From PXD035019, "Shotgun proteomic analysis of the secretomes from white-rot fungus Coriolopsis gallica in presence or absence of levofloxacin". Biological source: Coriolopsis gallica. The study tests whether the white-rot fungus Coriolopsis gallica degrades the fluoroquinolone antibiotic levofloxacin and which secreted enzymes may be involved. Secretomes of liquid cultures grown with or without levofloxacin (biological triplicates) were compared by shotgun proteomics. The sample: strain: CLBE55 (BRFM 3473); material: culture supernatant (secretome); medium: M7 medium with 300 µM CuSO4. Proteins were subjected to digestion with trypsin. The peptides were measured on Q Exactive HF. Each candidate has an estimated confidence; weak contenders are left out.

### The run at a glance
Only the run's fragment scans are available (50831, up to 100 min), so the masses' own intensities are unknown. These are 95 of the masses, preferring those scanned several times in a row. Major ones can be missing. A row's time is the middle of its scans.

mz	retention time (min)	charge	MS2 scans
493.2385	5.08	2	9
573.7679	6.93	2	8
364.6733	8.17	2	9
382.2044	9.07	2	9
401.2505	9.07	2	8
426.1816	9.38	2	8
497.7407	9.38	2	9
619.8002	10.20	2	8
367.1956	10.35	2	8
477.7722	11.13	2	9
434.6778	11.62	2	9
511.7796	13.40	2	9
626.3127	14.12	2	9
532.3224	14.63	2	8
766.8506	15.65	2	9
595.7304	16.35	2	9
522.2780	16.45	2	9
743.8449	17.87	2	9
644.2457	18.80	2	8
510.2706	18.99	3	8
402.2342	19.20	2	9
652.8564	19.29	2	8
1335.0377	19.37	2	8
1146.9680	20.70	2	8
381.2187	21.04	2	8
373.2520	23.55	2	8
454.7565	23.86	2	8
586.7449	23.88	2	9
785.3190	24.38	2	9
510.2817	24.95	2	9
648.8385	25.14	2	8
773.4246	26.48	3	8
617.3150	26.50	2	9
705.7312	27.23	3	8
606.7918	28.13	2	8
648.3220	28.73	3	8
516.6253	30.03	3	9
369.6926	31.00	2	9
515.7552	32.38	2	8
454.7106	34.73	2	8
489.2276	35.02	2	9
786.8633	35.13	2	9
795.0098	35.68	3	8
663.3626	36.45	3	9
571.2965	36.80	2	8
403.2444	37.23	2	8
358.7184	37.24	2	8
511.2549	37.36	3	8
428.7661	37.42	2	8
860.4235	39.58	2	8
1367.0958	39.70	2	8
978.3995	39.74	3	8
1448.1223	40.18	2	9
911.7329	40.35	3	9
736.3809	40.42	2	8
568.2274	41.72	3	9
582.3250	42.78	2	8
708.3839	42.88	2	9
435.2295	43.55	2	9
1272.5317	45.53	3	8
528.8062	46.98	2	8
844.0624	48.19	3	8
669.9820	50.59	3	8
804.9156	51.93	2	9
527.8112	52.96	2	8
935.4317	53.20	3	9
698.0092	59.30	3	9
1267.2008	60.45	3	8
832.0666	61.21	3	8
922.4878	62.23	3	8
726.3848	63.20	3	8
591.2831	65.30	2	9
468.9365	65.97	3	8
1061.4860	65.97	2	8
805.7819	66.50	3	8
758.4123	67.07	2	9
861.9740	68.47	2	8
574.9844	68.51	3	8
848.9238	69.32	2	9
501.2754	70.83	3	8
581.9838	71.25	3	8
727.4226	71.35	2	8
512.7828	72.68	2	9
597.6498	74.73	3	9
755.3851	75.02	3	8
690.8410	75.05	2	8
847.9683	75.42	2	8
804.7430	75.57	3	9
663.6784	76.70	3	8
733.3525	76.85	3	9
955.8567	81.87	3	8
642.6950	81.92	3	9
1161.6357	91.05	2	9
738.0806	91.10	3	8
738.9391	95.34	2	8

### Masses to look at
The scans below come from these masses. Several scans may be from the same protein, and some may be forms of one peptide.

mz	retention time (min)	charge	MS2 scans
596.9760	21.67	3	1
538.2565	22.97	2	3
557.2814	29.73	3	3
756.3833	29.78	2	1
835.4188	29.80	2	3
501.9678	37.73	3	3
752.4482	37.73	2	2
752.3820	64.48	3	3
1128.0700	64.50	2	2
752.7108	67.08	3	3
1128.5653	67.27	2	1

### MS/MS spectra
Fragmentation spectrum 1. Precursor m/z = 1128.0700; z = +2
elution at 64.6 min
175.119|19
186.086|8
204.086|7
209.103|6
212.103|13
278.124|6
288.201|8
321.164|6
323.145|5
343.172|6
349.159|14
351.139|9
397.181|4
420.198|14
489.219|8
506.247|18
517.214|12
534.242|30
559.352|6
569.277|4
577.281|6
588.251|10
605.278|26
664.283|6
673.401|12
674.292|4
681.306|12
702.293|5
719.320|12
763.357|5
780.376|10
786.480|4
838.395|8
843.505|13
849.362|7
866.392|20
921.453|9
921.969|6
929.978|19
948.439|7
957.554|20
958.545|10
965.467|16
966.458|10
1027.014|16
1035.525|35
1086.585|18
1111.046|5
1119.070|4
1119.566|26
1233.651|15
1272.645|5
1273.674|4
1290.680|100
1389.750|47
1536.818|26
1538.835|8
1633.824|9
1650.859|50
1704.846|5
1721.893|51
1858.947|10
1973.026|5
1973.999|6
Candidate sequences: {"ANPNHANFVGFENGINSAILR": "99%"}
Peak labels:
175.119|19 y1
186.086|8 b2
204.086|7 none
209.103|6 internal-HA
212.103|13 internal-NP
278.124|6 none
288.201|8 y2
321.164|6 none
323.145|5 internal-NHA
343.172|6 none
349.159|14 internal-PNH
351.139|9 none
397.181|4 b4
420.198|14 internal-PNHA
489.219|8 none
506.247|18 a5
517.214|12 b5-NH3
534.242|30 b5
559.352|6 y5
569.277|4 none
577.281|6 a6
588.251|10 b6-NH3
605.278|26 b6
664.283|6 none
673.401|12 y6
674.292|4 none
681.306|12 internal-PNHANF
702.293|5 b7-NH3
719.320|12 b7
763.357|5 none
780.376|10 none
786.480|4 y7
838.395|8 a8
843.505|13 y8
849.362|7 b8-NH3
866.392|20 b8
921.453|9 y17-NH3²⁺
921.969|6 y17-NH3²⁺ M+1
929.978|19 y17²⁺
948.439|7 b9-NH3
957.554|20 y9
958.545|10 y9 M+1
965.467|16 b9
966.458|10 b9 M+1
1027.014|16 y19-NH3²⁺
1035.525|35 y19²⁺
1086.585|18 y10
1111.046|5 none
1119.070|4 p-H2O²⁺
1119.566|26 p-NH3²⁺
1233.651|15 y11
1272.645|5 y12-H2O
1273.674|4 y12-NH3
1290.680|100 y12
1389.750|47 y13
1536.818|26 y14
1538.835|8 none
1633.824|9 y15-NH3
1650.859|50 y15
1704.846|5 y16-NH3
1721.893|51 y16
1858.947|10 y17
1973.026|5 y18
1973.999|6 y18 M+1

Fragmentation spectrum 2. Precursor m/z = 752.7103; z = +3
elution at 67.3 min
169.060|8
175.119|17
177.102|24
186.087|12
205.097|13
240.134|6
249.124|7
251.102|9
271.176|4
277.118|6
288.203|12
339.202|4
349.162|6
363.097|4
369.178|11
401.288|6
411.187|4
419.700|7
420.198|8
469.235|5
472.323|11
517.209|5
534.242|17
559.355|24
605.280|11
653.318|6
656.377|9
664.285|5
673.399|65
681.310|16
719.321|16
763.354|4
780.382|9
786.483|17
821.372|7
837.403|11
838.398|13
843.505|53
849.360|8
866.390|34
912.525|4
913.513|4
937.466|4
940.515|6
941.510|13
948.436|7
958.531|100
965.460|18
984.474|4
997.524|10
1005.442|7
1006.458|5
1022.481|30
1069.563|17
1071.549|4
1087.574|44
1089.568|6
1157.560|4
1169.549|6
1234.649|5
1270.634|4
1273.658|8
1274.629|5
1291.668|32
Relative to scan 1, this peptide measures about 0.98 Da heavier. The peaks in common include scan 1's b8, b9, y1, y2, y5, y6, y7 and y8. Moved by the same mass: that scan's y9 to 958.53, y10 to 1087.57, y11 to 1234.65, y12 to 1291.67.
Candidate sequences: {"ANPNHANFVGFEN[+0.9840]GINSAILR": "99%"}
Peak labels:
169.060|8 b2-NH3
175.119|17 y1
177.102|24 internal-GF-CO
186.087|12 b2
205.097|13 internal-GF
240.134|6 none
249.124|7 internal-FE-CO
251.102|9 none
271.176|4 y2-NH3
277.118|6 internal-FE
288.203|12 y2
339.202|4 none
349.162|6 internal-PNH
363.097|4 none
369.178|11 none
401.288|6 y3
411.187|4 none
419.700|7 none
420.198|8 internal-PNHA
469.235|5 none
472.323|11 y4
517.209|5 none
534.242|17 b5
559.355|24 y5
605.280|11 b6
653.318|6 none
656.377|9 y6-NH3
664.285|5 none
673.399|65 y6
681.310|16 internal-PNHANF
719.321|16 b7
763.354|4 none
780.382|9 none
786.483|17 y7
821.372|7 none
837.403|11 none
838.398|13 a8
843.505|53 y8
849.360|8 none
866.390|34 b8
912.525|4 none
913.513|4 none
937.466|4 a9
940.515|6 y9-H2O
941.510|13 y9-NH3
948.436|7 b9-NH3
958.531|100 y9
965.460|18 b9
984.474|4 none
997.524|10 none
1005.442|7 none
1006.458|5 none
1022.481|30 b10
1069.563|17 y10-H2O
1071.549|4 none
1087.574|44 y10
1089.568|6 none
1157.560|4 none
1169.549|6 b11
1234.649|5 y11
1270.634|4 none
1273.658|8 y12-H2O
1274.629|5 y12-NH3
1291.668|32 y12

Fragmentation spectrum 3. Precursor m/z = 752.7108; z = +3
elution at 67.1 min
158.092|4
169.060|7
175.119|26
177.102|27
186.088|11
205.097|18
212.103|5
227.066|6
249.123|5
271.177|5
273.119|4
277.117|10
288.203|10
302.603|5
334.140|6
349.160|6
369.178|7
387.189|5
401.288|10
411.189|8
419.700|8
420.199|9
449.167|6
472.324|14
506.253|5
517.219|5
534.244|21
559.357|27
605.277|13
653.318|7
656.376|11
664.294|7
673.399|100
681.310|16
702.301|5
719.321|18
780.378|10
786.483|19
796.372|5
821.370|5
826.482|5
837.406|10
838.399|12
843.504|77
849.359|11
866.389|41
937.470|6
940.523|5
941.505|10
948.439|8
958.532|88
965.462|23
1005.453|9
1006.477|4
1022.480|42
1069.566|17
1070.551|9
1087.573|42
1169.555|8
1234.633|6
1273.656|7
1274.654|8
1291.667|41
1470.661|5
Same precursor as scan 2 and at about the same time. The peaks in common include that scan's y5, y6, y7, y8, y9, y10, y11 and y12.
Candidate sequences: {"ANPNHANFVGFEN[+0.9840]GINSAILR": "99%"}
Peak labels:
158.092|4 a2
169.060|7 b2-NH3
175.119|26 y1
177.102|27 internal-GF-CO
186.088|11 b2
205.097|18 internal-GF
212.103|5 internal-NP
227.066|6 none
249.123|5 internal-FE-CO
271.177|5 y2-NH3
273.119|4 internal-NSA
277.117|10 internal-FE
288.203|10 y2
302.603|5 none
334.140|6 internal-GFE
349.160|6 internal-PNH
369.178|7 none
387.189|5 none
401.288|10 y3
411.189|8 none
419.700|8 none
420.199|9 internal-PNHA
449.167|6 internal-GFEN[+0.9840]
472.324|14 y4
506.253|5 a5
517.219|5 b5-NH3
534.244|21 b5
559.357|27 y5
605.277|13 b6
653.318|7 none
656.376|11 y6-NH3
664.294|7 none
673.399|100 y6
681.310|16 internal-PNHANF
702.301|5 b7-NH3
719.321|18 b7
780.378|10 none
786.483|19 y7
796.372|5 none
821.370|5 none
826.482|5 y8-NH3
837.406|10 none
838.399|12 a8
843.504|77 y8
849.359|11 none
866.389|41 b8
937.470|6 a9
940.523|5 y9-H2O
941.505|10 y9-NH3
948.439|8 b9-NH3
958.532|88 y9
965.462|23 b9
1005.453|9 b10-NH3
1006.477|4 none
1022.480|42 b10
1069.566|17 y10-H2O
1070.551|9 y10-NH3
1087.573|42 y10
1169.555|8 b11
1234.633|6 y11
1273.656|7 y12-H2O
1274.654|8 y12-H2O M+1
1291.667|41 y12
1470.661|5 none

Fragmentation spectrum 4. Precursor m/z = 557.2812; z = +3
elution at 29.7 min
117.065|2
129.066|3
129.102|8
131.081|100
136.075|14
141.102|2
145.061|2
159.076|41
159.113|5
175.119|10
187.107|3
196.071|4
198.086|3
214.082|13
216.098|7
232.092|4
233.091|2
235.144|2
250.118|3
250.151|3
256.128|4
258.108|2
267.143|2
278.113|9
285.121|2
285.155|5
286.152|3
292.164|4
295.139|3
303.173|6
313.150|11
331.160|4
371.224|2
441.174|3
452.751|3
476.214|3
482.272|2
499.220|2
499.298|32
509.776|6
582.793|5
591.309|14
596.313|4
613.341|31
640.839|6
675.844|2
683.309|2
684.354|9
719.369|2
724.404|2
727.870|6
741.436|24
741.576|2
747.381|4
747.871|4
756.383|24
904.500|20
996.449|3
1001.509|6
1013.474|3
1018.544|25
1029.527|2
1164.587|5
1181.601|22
Candidate sequences: {"SAGSSVYNYKNPVQR": "99%"}
Peak labels:
117.065|2 internal-GS-CO
129.066|3 internal-AG
129.102|8 none
131.081|100 a2
136.075|14 imm(Y)
141.102|2 none
145.061|2 internal-GS
159.076|41 b2
159.113|5 internal-SV-CO
175.119|10 y1
187.107|3 internal-SV
196.071|4 none
198.086|3 b3-H2O
214.082|13 internal-GSS-H2O
216.098|7 b3
232.092|4 internal-GSS
233.091|2 none
235.144|2 none
250.118|3 internal-YN-CO
250.151|3 y4²⁺
256.128|4 none
258.108|2 none
267.143|2 none
278.113|9 internal-YN
285.121|2 b4-H2O
285.155|5 none
286.152|3 y2-NH3
292.164|4 internal-YK
295.139|3 none
303.173|6 y2
313.150|11 none
331.160|4 internal-GSSV
371.224|2 y6²⁺
441.174|3 internal-YNY
452.751|3 y7²⁺
476.214|3 none
482.272|2 y4-NH3
499.220|2 none
499.298|32 y4
509.776|6 y8²⁺
582.793|5 y9-NH3²⁺
591.309|14 y9²⁺
596.313|4 y5-NH3
613.341|31 y5
640.839|6 y10²⁺
675.844|2 none
683.309|2 none
684.354|9 none
719.369|2 y12-NH3²⁺
724.404|2 y6-NH3
727.870|6 y12²⁺
741.436|24 y6
741.576|2 none
747.381|4 y13-H2O²⁺
747.871|4 y13-NH3²⁺
756.383|24 y13²⁺
904.500|20 y7
996.449|3 none
1001.509|6 y8-NH3
1013.474|3 none
1018.544|25 y8
1029.527|2 none
1164.587|5 y9-NH3
1181.601|22 y9

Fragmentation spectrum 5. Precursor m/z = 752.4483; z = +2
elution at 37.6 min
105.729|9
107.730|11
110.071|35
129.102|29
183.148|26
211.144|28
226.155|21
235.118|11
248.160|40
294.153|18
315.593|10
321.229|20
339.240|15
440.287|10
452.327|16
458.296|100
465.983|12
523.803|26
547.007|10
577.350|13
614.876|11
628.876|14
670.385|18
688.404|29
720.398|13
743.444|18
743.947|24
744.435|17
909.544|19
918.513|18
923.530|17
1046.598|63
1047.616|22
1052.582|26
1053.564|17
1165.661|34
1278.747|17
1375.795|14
Candidate sequences: {"KPLLETNLHPLTK": "99%"}
Peak labels:
105.729|9 none
107.730|11 none
110.071|35 imm(H)
129.102|29 y1-H2O
183.148|26 internal-PL-CO
211.144|28 internal-PL
226.155|21 b2
235.118|11 internal-HP
248.160|40 y2
294.153|18 none
315.593|10 none
321.229|20 b3-H2O
339.240|15 b3
440.287|10 y4-H2O
452.327|16 b4
458.296|100 y4
465.983|12 none
523.803|26 b9²⁺
547.007|10 none
577.350|13 y5-H2O
614.876|11 none
628.876|14 b11²⁺
670.385|18 b12-H2O²⁺
688.404|29 y12²⁺
720.398|13 none
743.444|18 p-H2O²⁺
743.947|24 p-NH3²⁺
744.435|17 none
909.544|19 b8
918.513|18 none
923.530|17 y8
1046.598|63 b9
1047.616|22 b9 M+1
1052.582|26 y9
1053.564|17 none
1165.661|34 y10
1278.747|17 y11
1375.795|14 y12

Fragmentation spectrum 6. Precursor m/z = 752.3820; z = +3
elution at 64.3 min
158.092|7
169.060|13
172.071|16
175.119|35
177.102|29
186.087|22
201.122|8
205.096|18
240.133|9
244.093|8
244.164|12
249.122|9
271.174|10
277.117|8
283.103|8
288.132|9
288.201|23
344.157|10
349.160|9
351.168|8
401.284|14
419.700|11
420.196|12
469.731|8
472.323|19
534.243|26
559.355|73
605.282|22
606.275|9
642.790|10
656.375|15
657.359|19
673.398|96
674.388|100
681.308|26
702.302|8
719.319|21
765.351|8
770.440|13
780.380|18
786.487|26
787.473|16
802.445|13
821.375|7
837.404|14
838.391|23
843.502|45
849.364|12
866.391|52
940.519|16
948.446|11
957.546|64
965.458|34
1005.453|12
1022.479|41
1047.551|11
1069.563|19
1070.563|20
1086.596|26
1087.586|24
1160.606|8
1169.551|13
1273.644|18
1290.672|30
Same neutral mass as scan 1, in a different charge state and at about the same time. The peaks in common include that scan's y2, y5, y6, y7, y8, y9, y10 and y12.
Candidate sequences: {"ANPNHANFVGFENGINSAILR": "99%"}
Peak labels:
158.092|7 a2
169.060|13 b2-NH3
172.071|16 internal-NG
175.119|35 y1
177.102|29 internal-GF-CO
186.087|22 b2
201.122|8 none
205.096|18 internal-GF
240.133|9 none
244.093|8 internal-EN
244.164|12 none
249.122|9 internal-FE-CO
271.174|10 y2-NH3
277.117|8 internal-FE
283.103|8 none
288.132|9 none
288.201|23 y2
344.157|10 none
349.160|9 internal-PNH
351.168|8 none
401.284|14 y3
419.700|11 none
420.196|12 internal-PNHA
469.731|8 none
472.323|19 y4
534.243|26 b5
559.355|73 y5
605.282|22 b6
606.275|9 b6 M+1
642.790|10 none
656.375|15 y6-NH3
657.359|19 none
673.398|96 y6
674.388|100 none
681.308|26 internal-PNHANF
702.302|8 b7-NH3
719.319|21 b7
765.351|8 none
770.440|13 none
780.380|18 none
786.487|26 y7
787.473|16 none
802.445|13 none
821.375|7 none
837.404|14 none
838.391|23 a8
843.502|45 y8
849.364|12 b8-NH3
866.391|52 b8
940.519|16 y9-NH3
948.446|11 b9-NH3
957.546|64 y9
965.458|34 b9
1005.453|12 b10-NH3
1022.479|41 b10
1047.551|11 none
1069.563|19 y10-NH3
1070.563|20 y10-NH3 M+1
1086.596|26 y10
1087.586|24 y10 M+1
1160.606|8 none
1169.551|13 b11
1273.644|18 y12-NH3
1290.672|30 y12

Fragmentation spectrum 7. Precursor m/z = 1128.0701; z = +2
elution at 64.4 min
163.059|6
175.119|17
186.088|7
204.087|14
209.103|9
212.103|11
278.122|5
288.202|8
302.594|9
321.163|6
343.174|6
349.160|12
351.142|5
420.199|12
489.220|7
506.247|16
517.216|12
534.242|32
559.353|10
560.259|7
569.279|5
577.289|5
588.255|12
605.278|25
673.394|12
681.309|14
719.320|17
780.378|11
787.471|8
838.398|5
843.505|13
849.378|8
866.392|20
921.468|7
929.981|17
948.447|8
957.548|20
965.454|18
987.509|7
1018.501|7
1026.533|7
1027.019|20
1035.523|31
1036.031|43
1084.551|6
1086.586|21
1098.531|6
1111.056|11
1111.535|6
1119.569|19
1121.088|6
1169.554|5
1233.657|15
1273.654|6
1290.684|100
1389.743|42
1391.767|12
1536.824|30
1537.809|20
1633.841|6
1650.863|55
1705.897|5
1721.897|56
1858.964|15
Same precursor as scan 1 and at about the same time. Shared peaks include that scan's y12, y13, y14, y15, y16, y17, y17²⁺ and y19²⁺.
Candidate sequences: {"ANPNHANFVGFENGINSAILR": "99%"}
Peak labels:
163.059|6 none
175.119|17 y1
186.088|7 b2
204.087|14 none
209.103|9 internal-HA
212.103|11 internal-NP
278.122|5 none
288.202|8 y2
302.594|9 none
321.163|6 none
343.174|6 none
349.160|12 internal-PNH
351.142|5 none
420.199|12 internal-PNHA
489.220|7 none
506.247|16 a5
517.216|12 b5-NH3
534.242|32 b5
559.353|10 y5
560.259|7 none
569.279|5 none
577.289|5 a6
588.255|12 b6-NH3
605.278|25 b6
673.394|12 y6
681.309|14 internal-PNHANF
719.320|17 b7
780.378|11 none
787.471|8 none
838.398|5 a8
843.505|13 y8
849.378|8 b8-NH3
866.392|20 b8
921.468|7 y17-NH3²⁺
929.981|17 y17²⁺
948.447|8 b9-NH3
957.548|20 y9
965.454|18 b9
987.509|7 none
1018.501|7 none
1026.533|7 y19-H2O²⁺
1027.019|20 y19-NH3²⁺
1035.523|31 y19²⁺
1036.031|43 y19²⁺ M+1
1084.551|6 none
1086.586|21 y10
1098.531|6 none
1111.056|11 none
1111.535|6 none
1119.569|19 p-NH3²⁺
1121.088|6 none
1169.554|5 b11
1233.657|15 y11
1273.654|6 y12-NH3
1290.684|100 y12
1389.743|42 y13
1391.767|12 none
1536.824|30 y14
1537.809|20 y14 M+1
1633.841|6 y15-NH3
1650.863|55 y15
1705.897|5 none
1721.897|56 y16
1858.964|15 y17

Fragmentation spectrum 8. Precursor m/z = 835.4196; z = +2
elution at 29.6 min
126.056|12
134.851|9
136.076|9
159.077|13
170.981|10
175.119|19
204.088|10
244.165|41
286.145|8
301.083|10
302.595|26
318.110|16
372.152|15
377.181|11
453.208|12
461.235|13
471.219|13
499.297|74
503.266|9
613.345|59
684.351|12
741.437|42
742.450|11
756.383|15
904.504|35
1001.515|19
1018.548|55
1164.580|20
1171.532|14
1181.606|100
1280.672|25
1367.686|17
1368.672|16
The same neutral mass as scan 4, at another charge and at about the same time. Recurring here: that scan's y1, y4, y5, y6, y7, y8, y9 and y13²⁺.
Candidate sequences: {"SAGSSVYNYKNPVQR": "99%"}
Peak labels:
126.056|12 none
134.851|9 none
136.076|9 imm(Y)
159.077|13 b2
170.981|10 none
175.119|19 y1
204.088|10 none
244.165|41 none
286.145|8 none
301.083|10 none
302.595|26 none
318.110|16 none
372.152|15 b5-H2O
377.181|11 internal-VYN
453.208|12 none
461.235|13 none
471.219|13 b6-H2O
499.297|74 y4
503.266|9 internal-YKNP
613.345|59 y5
684.351|12 none
741.437|42 y6
742.450|11 y6 M+1
756.383|15 y13²⁺
904.504|35 y7
1001.515|19 y8-NH3
1018.548|55 y8
1164.580|20 y9-NH3
1171.532|14 b11
1181.606|100 y9
1280.672|25 y10
1367.686|17 b13
1368.672|16 b13 M+1

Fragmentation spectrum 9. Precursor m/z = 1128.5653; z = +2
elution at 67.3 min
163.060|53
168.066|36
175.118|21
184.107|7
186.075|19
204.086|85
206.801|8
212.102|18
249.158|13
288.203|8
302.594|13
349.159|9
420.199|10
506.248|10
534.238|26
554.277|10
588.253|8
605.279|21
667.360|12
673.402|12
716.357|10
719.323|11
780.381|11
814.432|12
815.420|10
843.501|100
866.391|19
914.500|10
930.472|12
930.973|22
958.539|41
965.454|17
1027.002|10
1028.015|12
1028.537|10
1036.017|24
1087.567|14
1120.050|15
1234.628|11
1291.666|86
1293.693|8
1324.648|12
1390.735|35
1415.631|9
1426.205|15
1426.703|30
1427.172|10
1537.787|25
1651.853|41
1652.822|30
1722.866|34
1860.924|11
Same neutral mass as scan 3, at another charge and at about the same time. The peaks in common include that scan's y1, y2, y6, y8, y9, y10, y11 and y12.
Candidate sequences: {"ANPNHANFVGFEN[+0.9840]GINSAILR": "99%"}
Peak labels:
163.060|53 none
168.066|36 none
175.118|21 y1
184.107|7 internal-NP-CO
186.075|19 none
204.086|85 none
206.801|8 none
212.102|18 internal-NP
249.158|13 none
288.203|8 y2
302.594|13 none
349.159|9 internal-PNH
420.199|10 internal-PNHA
506.248|10 a5
534.238|26 b5
554.277|10 none
588.253|8 b6-NH3
605.279|21 b6
667.360|12 none
673.402|12 y6
716.357|10 none
719.323|11 b7
780.381|11 none
814.432|12 none
815.420|10 none
843.501|100 y8
866.391|19 b8
914.500|10 none
930.472|12 y17²⁺
930.973|22 y17²⁺ M+1
958.539|41 y9
965.454|17 b9
1027.002|10 y19-H2O²⁺
1028.015|12 none
1028.537|10 none
1036.017|24 y19²⁺
1087.567|14 y10
1120.050|15 p-NH3²⁺
1234.628|11 y11
1291.666|86 y12
1293.693|8 none
1324.648|12 none
1390.735|35 y13
1415.631|9 none
1426.205|15 none
1426.703|30 none
1427.172|10 none
1537.787|25 y14
1651.853|41 y15
1652.822|30 none
1722.866|34 y16
1860.924|11 none

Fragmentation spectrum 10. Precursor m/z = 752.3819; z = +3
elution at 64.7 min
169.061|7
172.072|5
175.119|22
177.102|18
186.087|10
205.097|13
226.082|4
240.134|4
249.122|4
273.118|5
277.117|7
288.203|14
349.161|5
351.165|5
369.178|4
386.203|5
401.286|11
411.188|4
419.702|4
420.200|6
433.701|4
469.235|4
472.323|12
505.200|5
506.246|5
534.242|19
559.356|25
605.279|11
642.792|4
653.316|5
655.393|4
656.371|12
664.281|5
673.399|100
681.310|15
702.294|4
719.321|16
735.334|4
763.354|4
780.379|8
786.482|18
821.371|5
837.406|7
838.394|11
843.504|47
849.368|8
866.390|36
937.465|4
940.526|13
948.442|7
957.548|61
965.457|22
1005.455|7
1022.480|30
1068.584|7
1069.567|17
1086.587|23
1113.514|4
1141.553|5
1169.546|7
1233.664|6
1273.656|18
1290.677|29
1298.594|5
The same precursor as scan 6 and at about the same time. Recurring here: that scan's y4, y5, y6, y7, y8, y9, y10 and y12.
Candidate sequences: {"ANPNHANFVGFENGINSAILR": "99%"}
Peak labels:
169.061|7 b2-NH3
172.072|5 internal-NG
175.119|22 y1
177.102|18 internal-GF-CO
186.087|10 b2
205.097|13 internal-GF
226.082|4 none
240.134|4 none
249.122|4 internal-FE-CO
273.118|5 internal-NSA
277.117|7 internal-FE
288.203|14 y2
349.161|5 internal-PNH
351.165|5 none
369.178|4 none
386.203|5 internal-INSA
401.286|11 y3
411.188|4 none
419.702|4 none
420.200|6 internal-PNHA
433.701|4 b8²⁺
469.235|4 none
472.323|12 y4
505.200|5 none
506.246|5 a5
534.242|19 b5
559.356|25 y5
605.279|11 b6
642.792|4 none
653.316|5 none
655.393|4 y6-H2O
656.371|12 y6-NH3
664.281|5 none
673.399|100 y6
681.310|15 internal-PNHANF
702.294|4 b7-NH3
719.321|16 b7
735.334|4 b14²⁺
763.354|4 none
780.379|8 none
786.482|18 y7
821.371|5 none
837.406|7 none
838.394|11 a8
843.504|47 y8
849.368|8 b8-NH3
866.390|36 b8
937.465|4 a9
940.526|13 y9-NH3
948.442|7 none
957.548|61 y9
965.457|22 b9
1005.455|7 b10-NH3
1022.480|30 b10
1068.584|7 y10-H2O
1069.567|17 y10-NH3
1086.587|23 y10
1113.514|4 none
1141.553|5 a11
1169.546|7 b11
1233.664|6 y11
1273.656|18 y12-NH3
1290.677|29 y12
1298.594|5 b12

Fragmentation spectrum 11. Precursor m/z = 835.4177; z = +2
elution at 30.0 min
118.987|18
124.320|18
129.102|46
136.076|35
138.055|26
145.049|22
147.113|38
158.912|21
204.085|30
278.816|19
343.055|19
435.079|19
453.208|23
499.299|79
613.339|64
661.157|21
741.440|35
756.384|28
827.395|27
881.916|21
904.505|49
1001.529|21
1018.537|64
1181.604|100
The same neutral mass as scan 4, in a different charge state and at about the same time. The peaks in common include that scan's y4, y5, y6, y7, y8, y9 and y13²⁺.
Candidate sequences: {"SAGSSVYNYKNPVQR": "99%"}
Peak labels:
118.987|18 none
124.320|18 none
129.102|46 none
136.076|35 imm(Y)
138.055|26 none
145.049|22 none
147.113|38 none
158.912|21 none
204.085|30 none
278.816|19 none
343.055|19 none
435.079|19 none
453.208|23 none
499.299|79 y4
613.339|64 y5
661.157|21 none
741.440|35 y6
756.384|28 y13²⁺
827.395|27 none
881.916|21 none
904.505|49 y7
1001.529|21 y8-NH3
1018.537|64 y8
1181.604|100 y9

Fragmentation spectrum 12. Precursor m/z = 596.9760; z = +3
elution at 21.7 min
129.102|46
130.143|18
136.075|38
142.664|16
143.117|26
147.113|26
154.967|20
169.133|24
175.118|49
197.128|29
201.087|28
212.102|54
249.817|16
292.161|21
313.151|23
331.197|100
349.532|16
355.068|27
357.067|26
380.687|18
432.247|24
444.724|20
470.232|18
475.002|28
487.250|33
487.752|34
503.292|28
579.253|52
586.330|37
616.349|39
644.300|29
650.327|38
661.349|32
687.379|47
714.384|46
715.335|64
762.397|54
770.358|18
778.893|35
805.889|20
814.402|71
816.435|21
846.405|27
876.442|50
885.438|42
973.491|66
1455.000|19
Candidate sequences: {"YKGAPVAEPNTTQTPSK": "99%"}
Peak labels:
129.102|46 y1-H2O
130.143|18 none
136.075|38 imm(Y)
142.664|16 none
143.117|26 none
147.113|26 y1
154.967|20 none
169.133|24 none
175.118|49 none
197.128|29 none
201.087|28 none
212.102|54 none
249.817|16 none
292.161|21 b2
313.151|23 internal-PNT
331.197|100 y3
349.532|16 none
355.068|27 none
357.067|26 none
380.687|18 none
432.247|24 y4
444.724|20 none
470.232|18 none
475.002|28 none
487.250|33 y9²⁺
487.752|34 y9²⁺ M+1
503.292|28 none
579.253|52 none
586.330|37 none
616.349|39 b6
644.300|29 none
650.327|38 none
661.349|32 y6
687.379|47 b7
714.384|46 none
715.335|64 none
762.397|54 y7
770.358|18 none
778.893|35 none
805.889|20 none
814.402|71 none
816.435|21 b8
846.405|27 none
876.442|50 y8
885.438|42 none
973.491|66 y9
1455.000|19 none

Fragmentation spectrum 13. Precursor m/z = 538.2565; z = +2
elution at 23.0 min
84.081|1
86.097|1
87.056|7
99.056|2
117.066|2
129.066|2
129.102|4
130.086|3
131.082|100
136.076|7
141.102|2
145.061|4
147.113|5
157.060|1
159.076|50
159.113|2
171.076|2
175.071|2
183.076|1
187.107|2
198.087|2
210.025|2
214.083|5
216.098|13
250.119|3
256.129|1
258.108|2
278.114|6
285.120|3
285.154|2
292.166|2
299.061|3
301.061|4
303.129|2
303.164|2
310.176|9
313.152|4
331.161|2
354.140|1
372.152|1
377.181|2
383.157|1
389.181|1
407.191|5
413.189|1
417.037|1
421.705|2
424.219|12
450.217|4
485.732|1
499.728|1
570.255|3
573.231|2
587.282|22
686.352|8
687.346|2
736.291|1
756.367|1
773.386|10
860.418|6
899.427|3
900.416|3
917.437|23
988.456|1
Compared with scan 11, the neutral mass is about 594.32 Da lighter. Moved by the same mass: that scan's y6 to 147.11 (y1 here), y7 to 310.18 (y2 here), y8 to 424.22 (y3 here), y9 to 587.28 (y4 here).
Candidate sequences: {"SAGSSVYNYK": "99%"}
Peak labels:
84.081|1 imm(K-NH3)
86.097|1 none
87.056|7 imm(N)
99.056|2 none
117.066|2 internal-GS-CO
129.066|2 internal-AG
129.102|4 y1-H2O
130.086|3 y1-NH3
131.082|100 a2
136.076|7 imm(Y)
141.102|2 none
145.061|4 internal-GS
147.113|5 y1
157.060|1 internal-SS-H2O
159.076|50 b2
159.113|2 internal-SV-CO
171.076|2 none
175.071|2 internal-SS
183.076|1 none
187.107|2 internal-SV
198.087|2 b3-H2O
210.025|2 none
214.083|5 none
216.098|13 b3
250.119|3 internal-YN-CO
256.129|1 none
258.108|2 none
278.114|6 internal-YN
285.120|3 b4-H2O
285.154|2 none
292.166|2 y2-H2O
299.061|3 none
301.061|4 none
303.129|2 b4
303.164|2 none
310.176|9 y2
313.152|4 none
331.161|2 internal-GSSV
354.140|1 none
372.152|1 b5-H2O
377.181|2 internal-VYN
383.157|1 none
389.181|1 none
407.191|5 y3-NH3
413.189|1 none
417.037|1 none
421.705|2 y7-H2O²⁺
424.219|12 y3
450.217|4 y8-H2O²⁺
485.732|1 y9-H2O²⁺
499.728|1 none
570.255|3 y4-NH3
573.231|2 none
587.282|22 y4
686.352|8 y5
687.346|2 y5 M+1
736.291|1 none
756.367|1 none
773.386|10 y6
860.418|6 y7
899.427|3 y8-H2O
900.416|3 y8-NH3
917.437|23 y8
988.456|1 none

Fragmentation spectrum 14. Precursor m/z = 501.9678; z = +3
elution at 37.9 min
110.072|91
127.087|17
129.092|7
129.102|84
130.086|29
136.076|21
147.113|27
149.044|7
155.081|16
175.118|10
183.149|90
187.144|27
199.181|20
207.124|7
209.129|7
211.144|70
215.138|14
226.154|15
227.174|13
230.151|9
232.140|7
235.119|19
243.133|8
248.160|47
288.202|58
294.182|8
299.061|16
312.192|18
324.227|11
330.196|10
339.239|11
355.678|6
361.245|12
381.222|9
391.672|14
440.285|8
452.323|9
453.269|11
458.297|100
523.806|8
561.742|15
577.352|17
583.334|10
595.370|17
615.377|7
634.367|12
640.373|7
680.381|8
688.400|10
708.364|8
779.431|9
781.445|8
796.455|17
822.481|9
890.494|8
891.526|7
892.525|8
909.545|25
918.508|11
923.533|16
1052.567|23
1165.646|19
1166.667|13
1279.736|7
The same neutral mass as scan 5, in a different charge state and at about the same time. The peaks in common include that scan's b8, b9²⁺, y2, y4, y8, y9, y10 and y12²⁺.
Candidate sequences: {"KPLLETNLHPLTK": "99%"}
Peak labels:
110.072|91 imm(H)
127.087|17 none
129.092|7 none
129.102|84 y1-H2O
130.086|29 y1-NH3
136.076|21 none
147.113|27 y1
149.044|7 none
155.081|16 none
175.118|10 none
183.149|90 internal-PL-CO
187.144|27 internal-LT-CO
199.181|20 internal-LL-CO
207.124|7 internal-HP-CO
209.129|7 b2-NH3
211.144|70 internal-PL
215.138|14 internal-LT
226.154|15 b2
227.174|13 internal-LL
230.151|9 y2-H2O
232.140|7 none
235.119|19 internal-HP
243.133|8 internal-LE
248.160|47 y2
288.202|58 none
294.182|8 internal-PLT-H2O
299.061|16 none
312.192|18 internal-PLT
324.227|11 internal-PLL
330.196|10 none
339.239|11 b3
355.678|6 none
361.245|12 y3
381.222|9 none
391.672|14 none
440.285|8 y4-H2O
452.323|9 b4
453.269|11 y8-H2O²⁺
458.297|100 y4
523.806|8 b9²⁺
561.742|15 none
577.352|17 y5-H2O
583.334|10 y10²⁺
595.370|17 none
615.377|7 none
634.367|12 none
640.373|7 none
680.381|8 none
688.400|10 y12²⁺
708.364|8 none
779.431|9 b7-NH3
781.445|8 none
796.455|17 b7
822.481|9 y7
890.494|8 none
891.526|7 b8-H2O
892.525|8 none
909.545|25 b8
918.508|11 none
923.533|16 y8
1052.567|23 y9
1165.646|19 y10
1166.667|13 y10 M+1
1279.736|7 none

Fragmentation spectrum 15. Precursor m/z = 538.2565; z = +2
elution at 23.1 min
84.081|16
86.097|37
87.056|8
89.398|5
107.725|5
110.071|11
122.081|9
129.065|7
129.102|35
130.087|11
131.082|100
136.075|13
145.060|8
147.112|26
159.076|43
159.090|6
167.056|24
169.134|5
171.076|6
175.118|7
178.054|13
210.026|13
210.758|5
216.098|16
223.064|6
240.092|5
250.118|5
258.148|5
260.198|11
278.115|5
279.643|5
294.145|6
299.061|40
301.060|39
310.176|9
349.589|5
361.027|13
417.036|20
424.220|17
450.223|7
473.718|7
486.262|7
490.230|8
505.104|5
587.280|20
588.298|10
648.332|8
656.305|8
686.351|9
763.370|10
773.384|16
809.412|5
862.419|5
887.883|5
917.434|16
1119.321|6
Same precursor as scan 13 and at about the same time. Shared peaks include that scan's b3, y1, y2, y3, y4, y5, y6 and y8.
Candidate sequences: {"SAGSSVYNYK": "99%"}
Peak labels:
84.081|16 imm(K-NH3)
86.097|37 none
87.056|8 imm(N)
89.398|5 none
107.725|5 none
110.071|11 none
122.081|9 none
129.065|7 none
129.102|35 y1-H2O
130.087|11 y1-NH3
131.082|100 a2
136.075|13 imm(Y)
145.060|8 none
147.112|26 y1
159.076|43 b2
159.090|6 none
167.056|24 none
169.134|5 none
171.076|6 none
175.118|7 none
178.054|13 none
210.026|13 none
210.758|5 none
216.098|16 b3
223.064|6 none
240.092|5 none
250.118|5 none
258.148|5 none
260.198|11 none
278.115|5 none
279.643|5 none
294.145|6 none
299.061|40 none
301.060|39 none
310.176|9 y2
349.589|5 none
361.027|13 none
417.036|20 none
424.220|17 y3
450.223|7 none
473.718|7 none
486.262|7 none
490.230|8 none
505.104|5 none
587.280|20 y4
588.298|10 none
648.332|8 none
656.305|8 none
686.351|9 y5
763.370|10 none
773.384|16 y6
809.412|5 none
862.419|5 none
887.883|5 none
917.434|16 y8
1119.321|6 none

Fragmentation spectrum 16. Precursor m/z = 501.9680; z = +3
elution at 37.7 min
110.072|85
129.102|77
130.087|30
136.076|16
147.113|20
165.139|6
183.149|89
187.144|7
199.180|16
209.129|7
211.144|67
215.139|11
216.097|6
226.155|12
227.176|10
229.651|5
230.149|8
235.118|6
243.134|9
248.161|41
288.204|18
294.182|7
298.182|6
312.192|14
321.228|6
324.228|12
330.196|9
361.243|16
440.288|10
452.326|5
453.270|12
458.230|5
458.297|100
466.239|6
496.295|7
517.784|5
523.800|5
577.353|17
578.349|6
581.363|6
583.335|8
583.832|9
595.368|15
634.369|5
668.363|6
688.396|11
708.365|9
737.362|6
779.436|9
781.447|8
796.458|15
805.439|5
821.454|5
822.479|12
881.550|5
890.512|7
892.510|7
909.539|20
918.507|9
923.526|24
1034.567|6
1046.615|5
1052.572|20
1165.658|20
The same neutral mass as scan 5, in a different charge state and at about the same time. The peaks in common include that scan's b9, b9²⁺, y2, y4, y8, y9, y10 and y12²⁺.
Candidate sequences: {"KPLLETNLHPLTK": "99%"}
Peak labels:
110.072|85 imm(H)
129.102|77 y1-H2O
130.087|30 y1-NH3
136.076|16 none
147.113|20 y1
165.139|6 none
183.149|89 internal-PL-CO
187.144|7 internal-LT-CO
199.180|16 internal-LL-CO
209.129|7 b2-NH3
211.144|67 internal-PL
215.139|11 internal-LT
216.097|6 internal-TN
226.155|12 b2
227.176|10 internal-LL
229.651|5 y4²⁺
230.149|8 y2-H2O
235.118|6 internal-HP
243.134|9 internal-LE
248.161|41 y2
288.204|18 none
294.182|7 internal-PLT-H2O
298.182|6 y5²⁺
312.192|14 internal-PLT
321.228|6 b3-H2O
324.228|12 internal-PLL
330.196|9 none
361.243|16 y3
440.288|10 y4-H2O
452.326|5 b4
453.270|12 y8-H2O²⁺
458.230|5 internal-LETN
458.297|100 y4
466.239|6 internal-TNLH
496.295|7 p-NH3³⁺
517.784|5 y9-H2O²⁺
523.800|5 b9²⁺
577.353|17 y5-H2O
578.349|6 y5-H2O M+1
581.363|6 b5
583.335|8 y10²⁺
583.832|9 y10²⁺ M+1
595.368|15 y5
634.369|5 none
668.363|6 internal-PLLETN
688.396|11 y12²⁺
708.365|9 none
737.362|6 none
779.436|9 b7-NH3
781.447|8 none
796.458|15 b7
805.439|5 y7-NH3
821.454|5 none
822.479|12 y7
881.550|5 a8
890.512|7 none
892.510|7 b8-NH3
909.539|20 b8
918.507|9 none
923.526|24 y8
1034.567|6 y9-H2O
1046.615|5 b9
1052.572|20 y9
1165.658|20 y10

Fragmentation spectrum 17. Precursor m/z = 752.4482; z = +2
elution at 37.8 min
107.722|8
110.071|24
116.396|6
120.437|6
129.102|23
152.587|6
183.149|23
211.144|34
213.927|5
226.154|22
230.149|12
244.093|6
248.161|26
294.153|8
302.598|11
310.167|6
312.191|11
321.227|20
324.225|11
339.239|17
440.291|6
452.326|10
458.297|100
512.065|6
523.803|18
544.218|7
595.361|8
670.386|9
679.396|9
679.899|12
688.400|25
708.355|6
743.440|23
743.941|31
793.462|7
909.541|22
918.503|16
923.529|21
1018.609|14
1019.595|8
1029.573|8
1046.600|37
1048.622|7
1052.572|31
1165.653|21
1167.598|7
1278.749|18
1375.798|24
The same precursor as scan 5 and at about the same time. Recurring here: that scan's y2, y4, y8, y9, y10, y11, y12 and y12²⁺.
Candidate sequences: {"KPLLETNLHPLTK": "99%"}
Peak labels:
107.722|8 none
110.071|24 imm(H)
116.396|6 none
120.437|6 none
129.102|23 y1-H2O
152.587|6 none
183.149|23 internal-PL-CO
211.144|34 internal-PL
213.927|5 none
226.154|22 b2
230.149|12 y2-H2O
244.093|6 none
248.161|26 y2
294.153|8 none
302.598|11 none
310.167|6 none
312.191|11 internal-PLT
321.227|20 b3-H2O
324.225|11 internal-PLL
339.239|17 b3
440.291|6 y4-H2O
452.326|10 b4
458.297|100 y4
512.065|6 none
523.803|18 b9²⁺
544.218|7 none
595.361|8 y5
670.386|9 b12-H2O²⁺
679.396|9 b12²⁺
679.899|12 b12²⁺ M+1
688.400|25 y12²⁺
708.355|6 none
743.440|23 p-H2O²⁺
743.941|31 p-NH3²⁺
793.462|7 none
909.541|22 b8
918.503|16 none
923.529|21 y8
1018.609|14 a9
1019.595|8 none
1029.573|8 b9-NH3
1046.600|37 b9
1048.622|7 none
1052.572|31 y9
1165.653|21 y10
1167.598|7 none
1278.749|18 y11
1375.798|24 y12

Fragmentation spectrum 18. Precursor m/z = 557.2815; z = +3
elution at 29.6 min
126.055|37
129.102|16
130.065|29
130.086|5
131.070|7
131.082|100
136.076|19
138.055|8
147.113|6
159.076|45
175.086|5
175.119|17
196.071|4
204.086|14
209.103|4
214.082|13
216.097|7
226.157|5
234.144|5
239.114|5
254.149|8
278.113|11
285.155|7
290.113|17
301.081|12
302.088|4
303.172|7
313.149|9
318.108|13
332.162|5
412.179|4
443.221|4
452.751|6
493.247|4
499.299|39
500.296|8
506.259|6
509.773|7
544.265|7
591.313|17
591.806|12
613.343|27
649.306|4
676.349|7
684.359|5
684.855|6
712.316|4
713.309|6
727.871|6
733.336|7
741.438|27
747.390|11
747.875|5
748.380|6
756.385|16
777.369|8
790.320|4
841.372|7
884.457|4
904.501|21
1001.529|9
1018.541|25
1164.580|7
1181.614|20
The same precursor as scan 4 and at about the same time. The peaks in common include scan 4's y7, y7²⁺, y8, y8²⁺, y9, y9²⁺, y12²⁺ and y13²⁺.
Candidate sequences: {"SAGSSVYNYKNPVQR": "99%"}
Peak labels:
126.055|37 none
129.102|16 none
130.065|29 none
130.086|5 none
131.070|7 none
131.082|100 a2
136.076|19 imm(Y)
138.055|8 none
147.113|6 none
159.076|45 b2
175.086|5 none
175.119|17 y1
196.071|4 none
204.086|14 none
209.103|4 none
214.082|13 none
216.097|7 b3
226.157|5 none
234.144|5 none
239.114|5 none
254.149|8 none
278.113|11 internal-YN
285.155|7 none
290.113|17 none
301.081|12 none
302.088|4 none
303.172|7 y2
313.149|9 none
318.108|13 none
332.162|5 none
412.179|4 none
443.221|4 none
452.751|6 y7²⁺
493.247|4 none
499.299|39 y4
500.296|8 y4 M+1
506.259|6 none
509.773|7 y8²⁺
544.265|7 none
591.313|17 y9²⁺
591.806|12 y9²⁺ M+1
613.343|27 y5
649.306|4 none
676.349|7 none
684.359|5 none
684.855|6 none
712.316|4 none
713.309|6 none
727.871|6 y12²⁺
733.336|7 none
741.438|27 y6
747.390|11 y13-H2O²⁺
747.875|5 y13-NH3²⁺
748.380|6 b14²⁺
756.385|16 y13²⁺
777.369|8 none
790.320|4 none
841.372|7 none
884.457|4 none
904.501|21 y7
1001.529|9 y8-NH3
1018.541|25 y8
1164.580|7 y9-NH3
1181.614|20 y9

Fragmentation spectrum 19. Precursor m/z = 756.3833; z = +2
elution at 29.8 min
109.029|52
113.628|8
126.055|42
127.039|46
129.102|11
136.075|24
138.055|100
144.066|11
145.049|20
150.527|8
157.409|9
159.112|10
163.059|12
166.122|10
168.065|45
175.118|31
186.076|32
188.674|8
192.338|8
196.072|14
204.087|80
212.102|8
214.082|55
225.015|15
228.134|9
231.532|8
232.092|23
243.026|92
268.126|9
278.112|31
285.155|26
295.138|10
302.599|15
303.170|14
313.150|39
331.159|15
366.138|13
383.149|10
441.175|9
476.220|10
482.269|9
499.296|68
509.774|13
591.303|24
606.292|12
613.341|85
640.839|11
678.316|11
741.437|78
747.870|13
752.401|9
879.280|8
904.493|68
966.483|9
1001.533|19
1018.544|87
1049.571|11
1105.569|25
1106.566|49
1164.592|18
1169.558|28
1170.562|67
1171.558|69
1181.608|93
Compared with scan 11, this peptide measures about 158.07 Da lighter. The peaks in common include that scan's y4, y5, y6, y7, y8 and y9.
Candidate sequences: {"GSSVYNYKNPVQR": "99%"}
Peak labels:
109.029|52 none
113.628|8 none
126.055|42 none
127.039|46 none
129.102|11 none
136.075|24 imm(Y)
138.055|100 none
144.066|11 none
145.049|20 none
150.527|8 none
157.409|9 none
159.112|10 none
163.059|12 none
166.122|10 none
168.065|45 none
175.118|31 y1
186.076|32 none
188.674|8 none
192.338|8 none
196.072|14 none
204.087|80 none
212.102|8 internal-NP
214.082|55 b3-H2O
225.015|15 none
228.134|9 internal-VQ
231.532|8 none
232.092|23 b3
243.026|92 none
268.126|9 none
278.112|31 internal-YN
285.155|26 none
295.138|10 none
302.599|15 none
303.170|14 y2
313.150|39 b4-H2O
331.159|15 b4
366.138|13 none
383.149|10 none
441.175|9 internal-YNY
476.220|10 b5-H2O
482.269|9 y4-NH3
499.296|68 y4
509.774|13 y8²⁺
591.303|24 y9²⁺
606.292|12 none
613.341|85 y5
640.839|11 y10²⁺
678.316|11 none
741.437|78 y6
747.870|13 p-NH3²⁺
752.401|9 none
879.280|8 none
904.493|68 y7
966.483|9 none
1001.533|19 y8-NH3
1018.544|87 y8
1049.571|11 none
1105.569|25 none
1106.566|49 none
1164.592|18 y9-NH3
1169.558|28 none
1170.562|67 none
1171.558|69 none
1181.608|93 y9

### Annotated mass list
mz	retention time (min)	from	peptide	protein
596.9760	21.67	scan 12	YKGAPVAEPNTTQTPSK	lcc1
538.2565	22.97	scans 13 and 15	SAGSSVYNYK	lcc1
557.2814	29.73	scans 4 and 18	SAGSSVYNYKNPVQR	lcc1
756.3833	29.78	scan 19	GSSVYNYKNPVQR	lcc1
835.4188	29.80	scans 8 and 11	SAGSSVYNYKNPVQR	lcc1
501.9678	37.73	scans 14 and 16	KPLLETNLHPLTK	lcc1
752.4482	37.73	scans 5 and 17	KPLLETNLHPLTK	lcc1
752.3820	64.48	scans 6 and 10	ANPNHANFVGFENGINSAILR	lcc1
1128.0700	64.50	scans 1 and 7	ANPNHANFVGFENGINSAILR	lcc1
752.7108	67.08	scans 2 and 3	ANPNHANFVGFEN[+0.9840]GINSAILR	lcc1
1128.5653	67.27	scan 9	ANPNHANFVGFEN[+0.9840]GINSAILR	lcc1

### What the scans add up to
- Scans 1, 2, 3, 4, 5, 6, 7, 8, 9, 10, 11, 12, 13, 14, 15, 16, 17, 18 and 19: 6 peptides of laccase (lcc1, Q9P8G4, Coriolopsis gallica). These scans cover residues 283-333 and 432-446 of its 517 residues.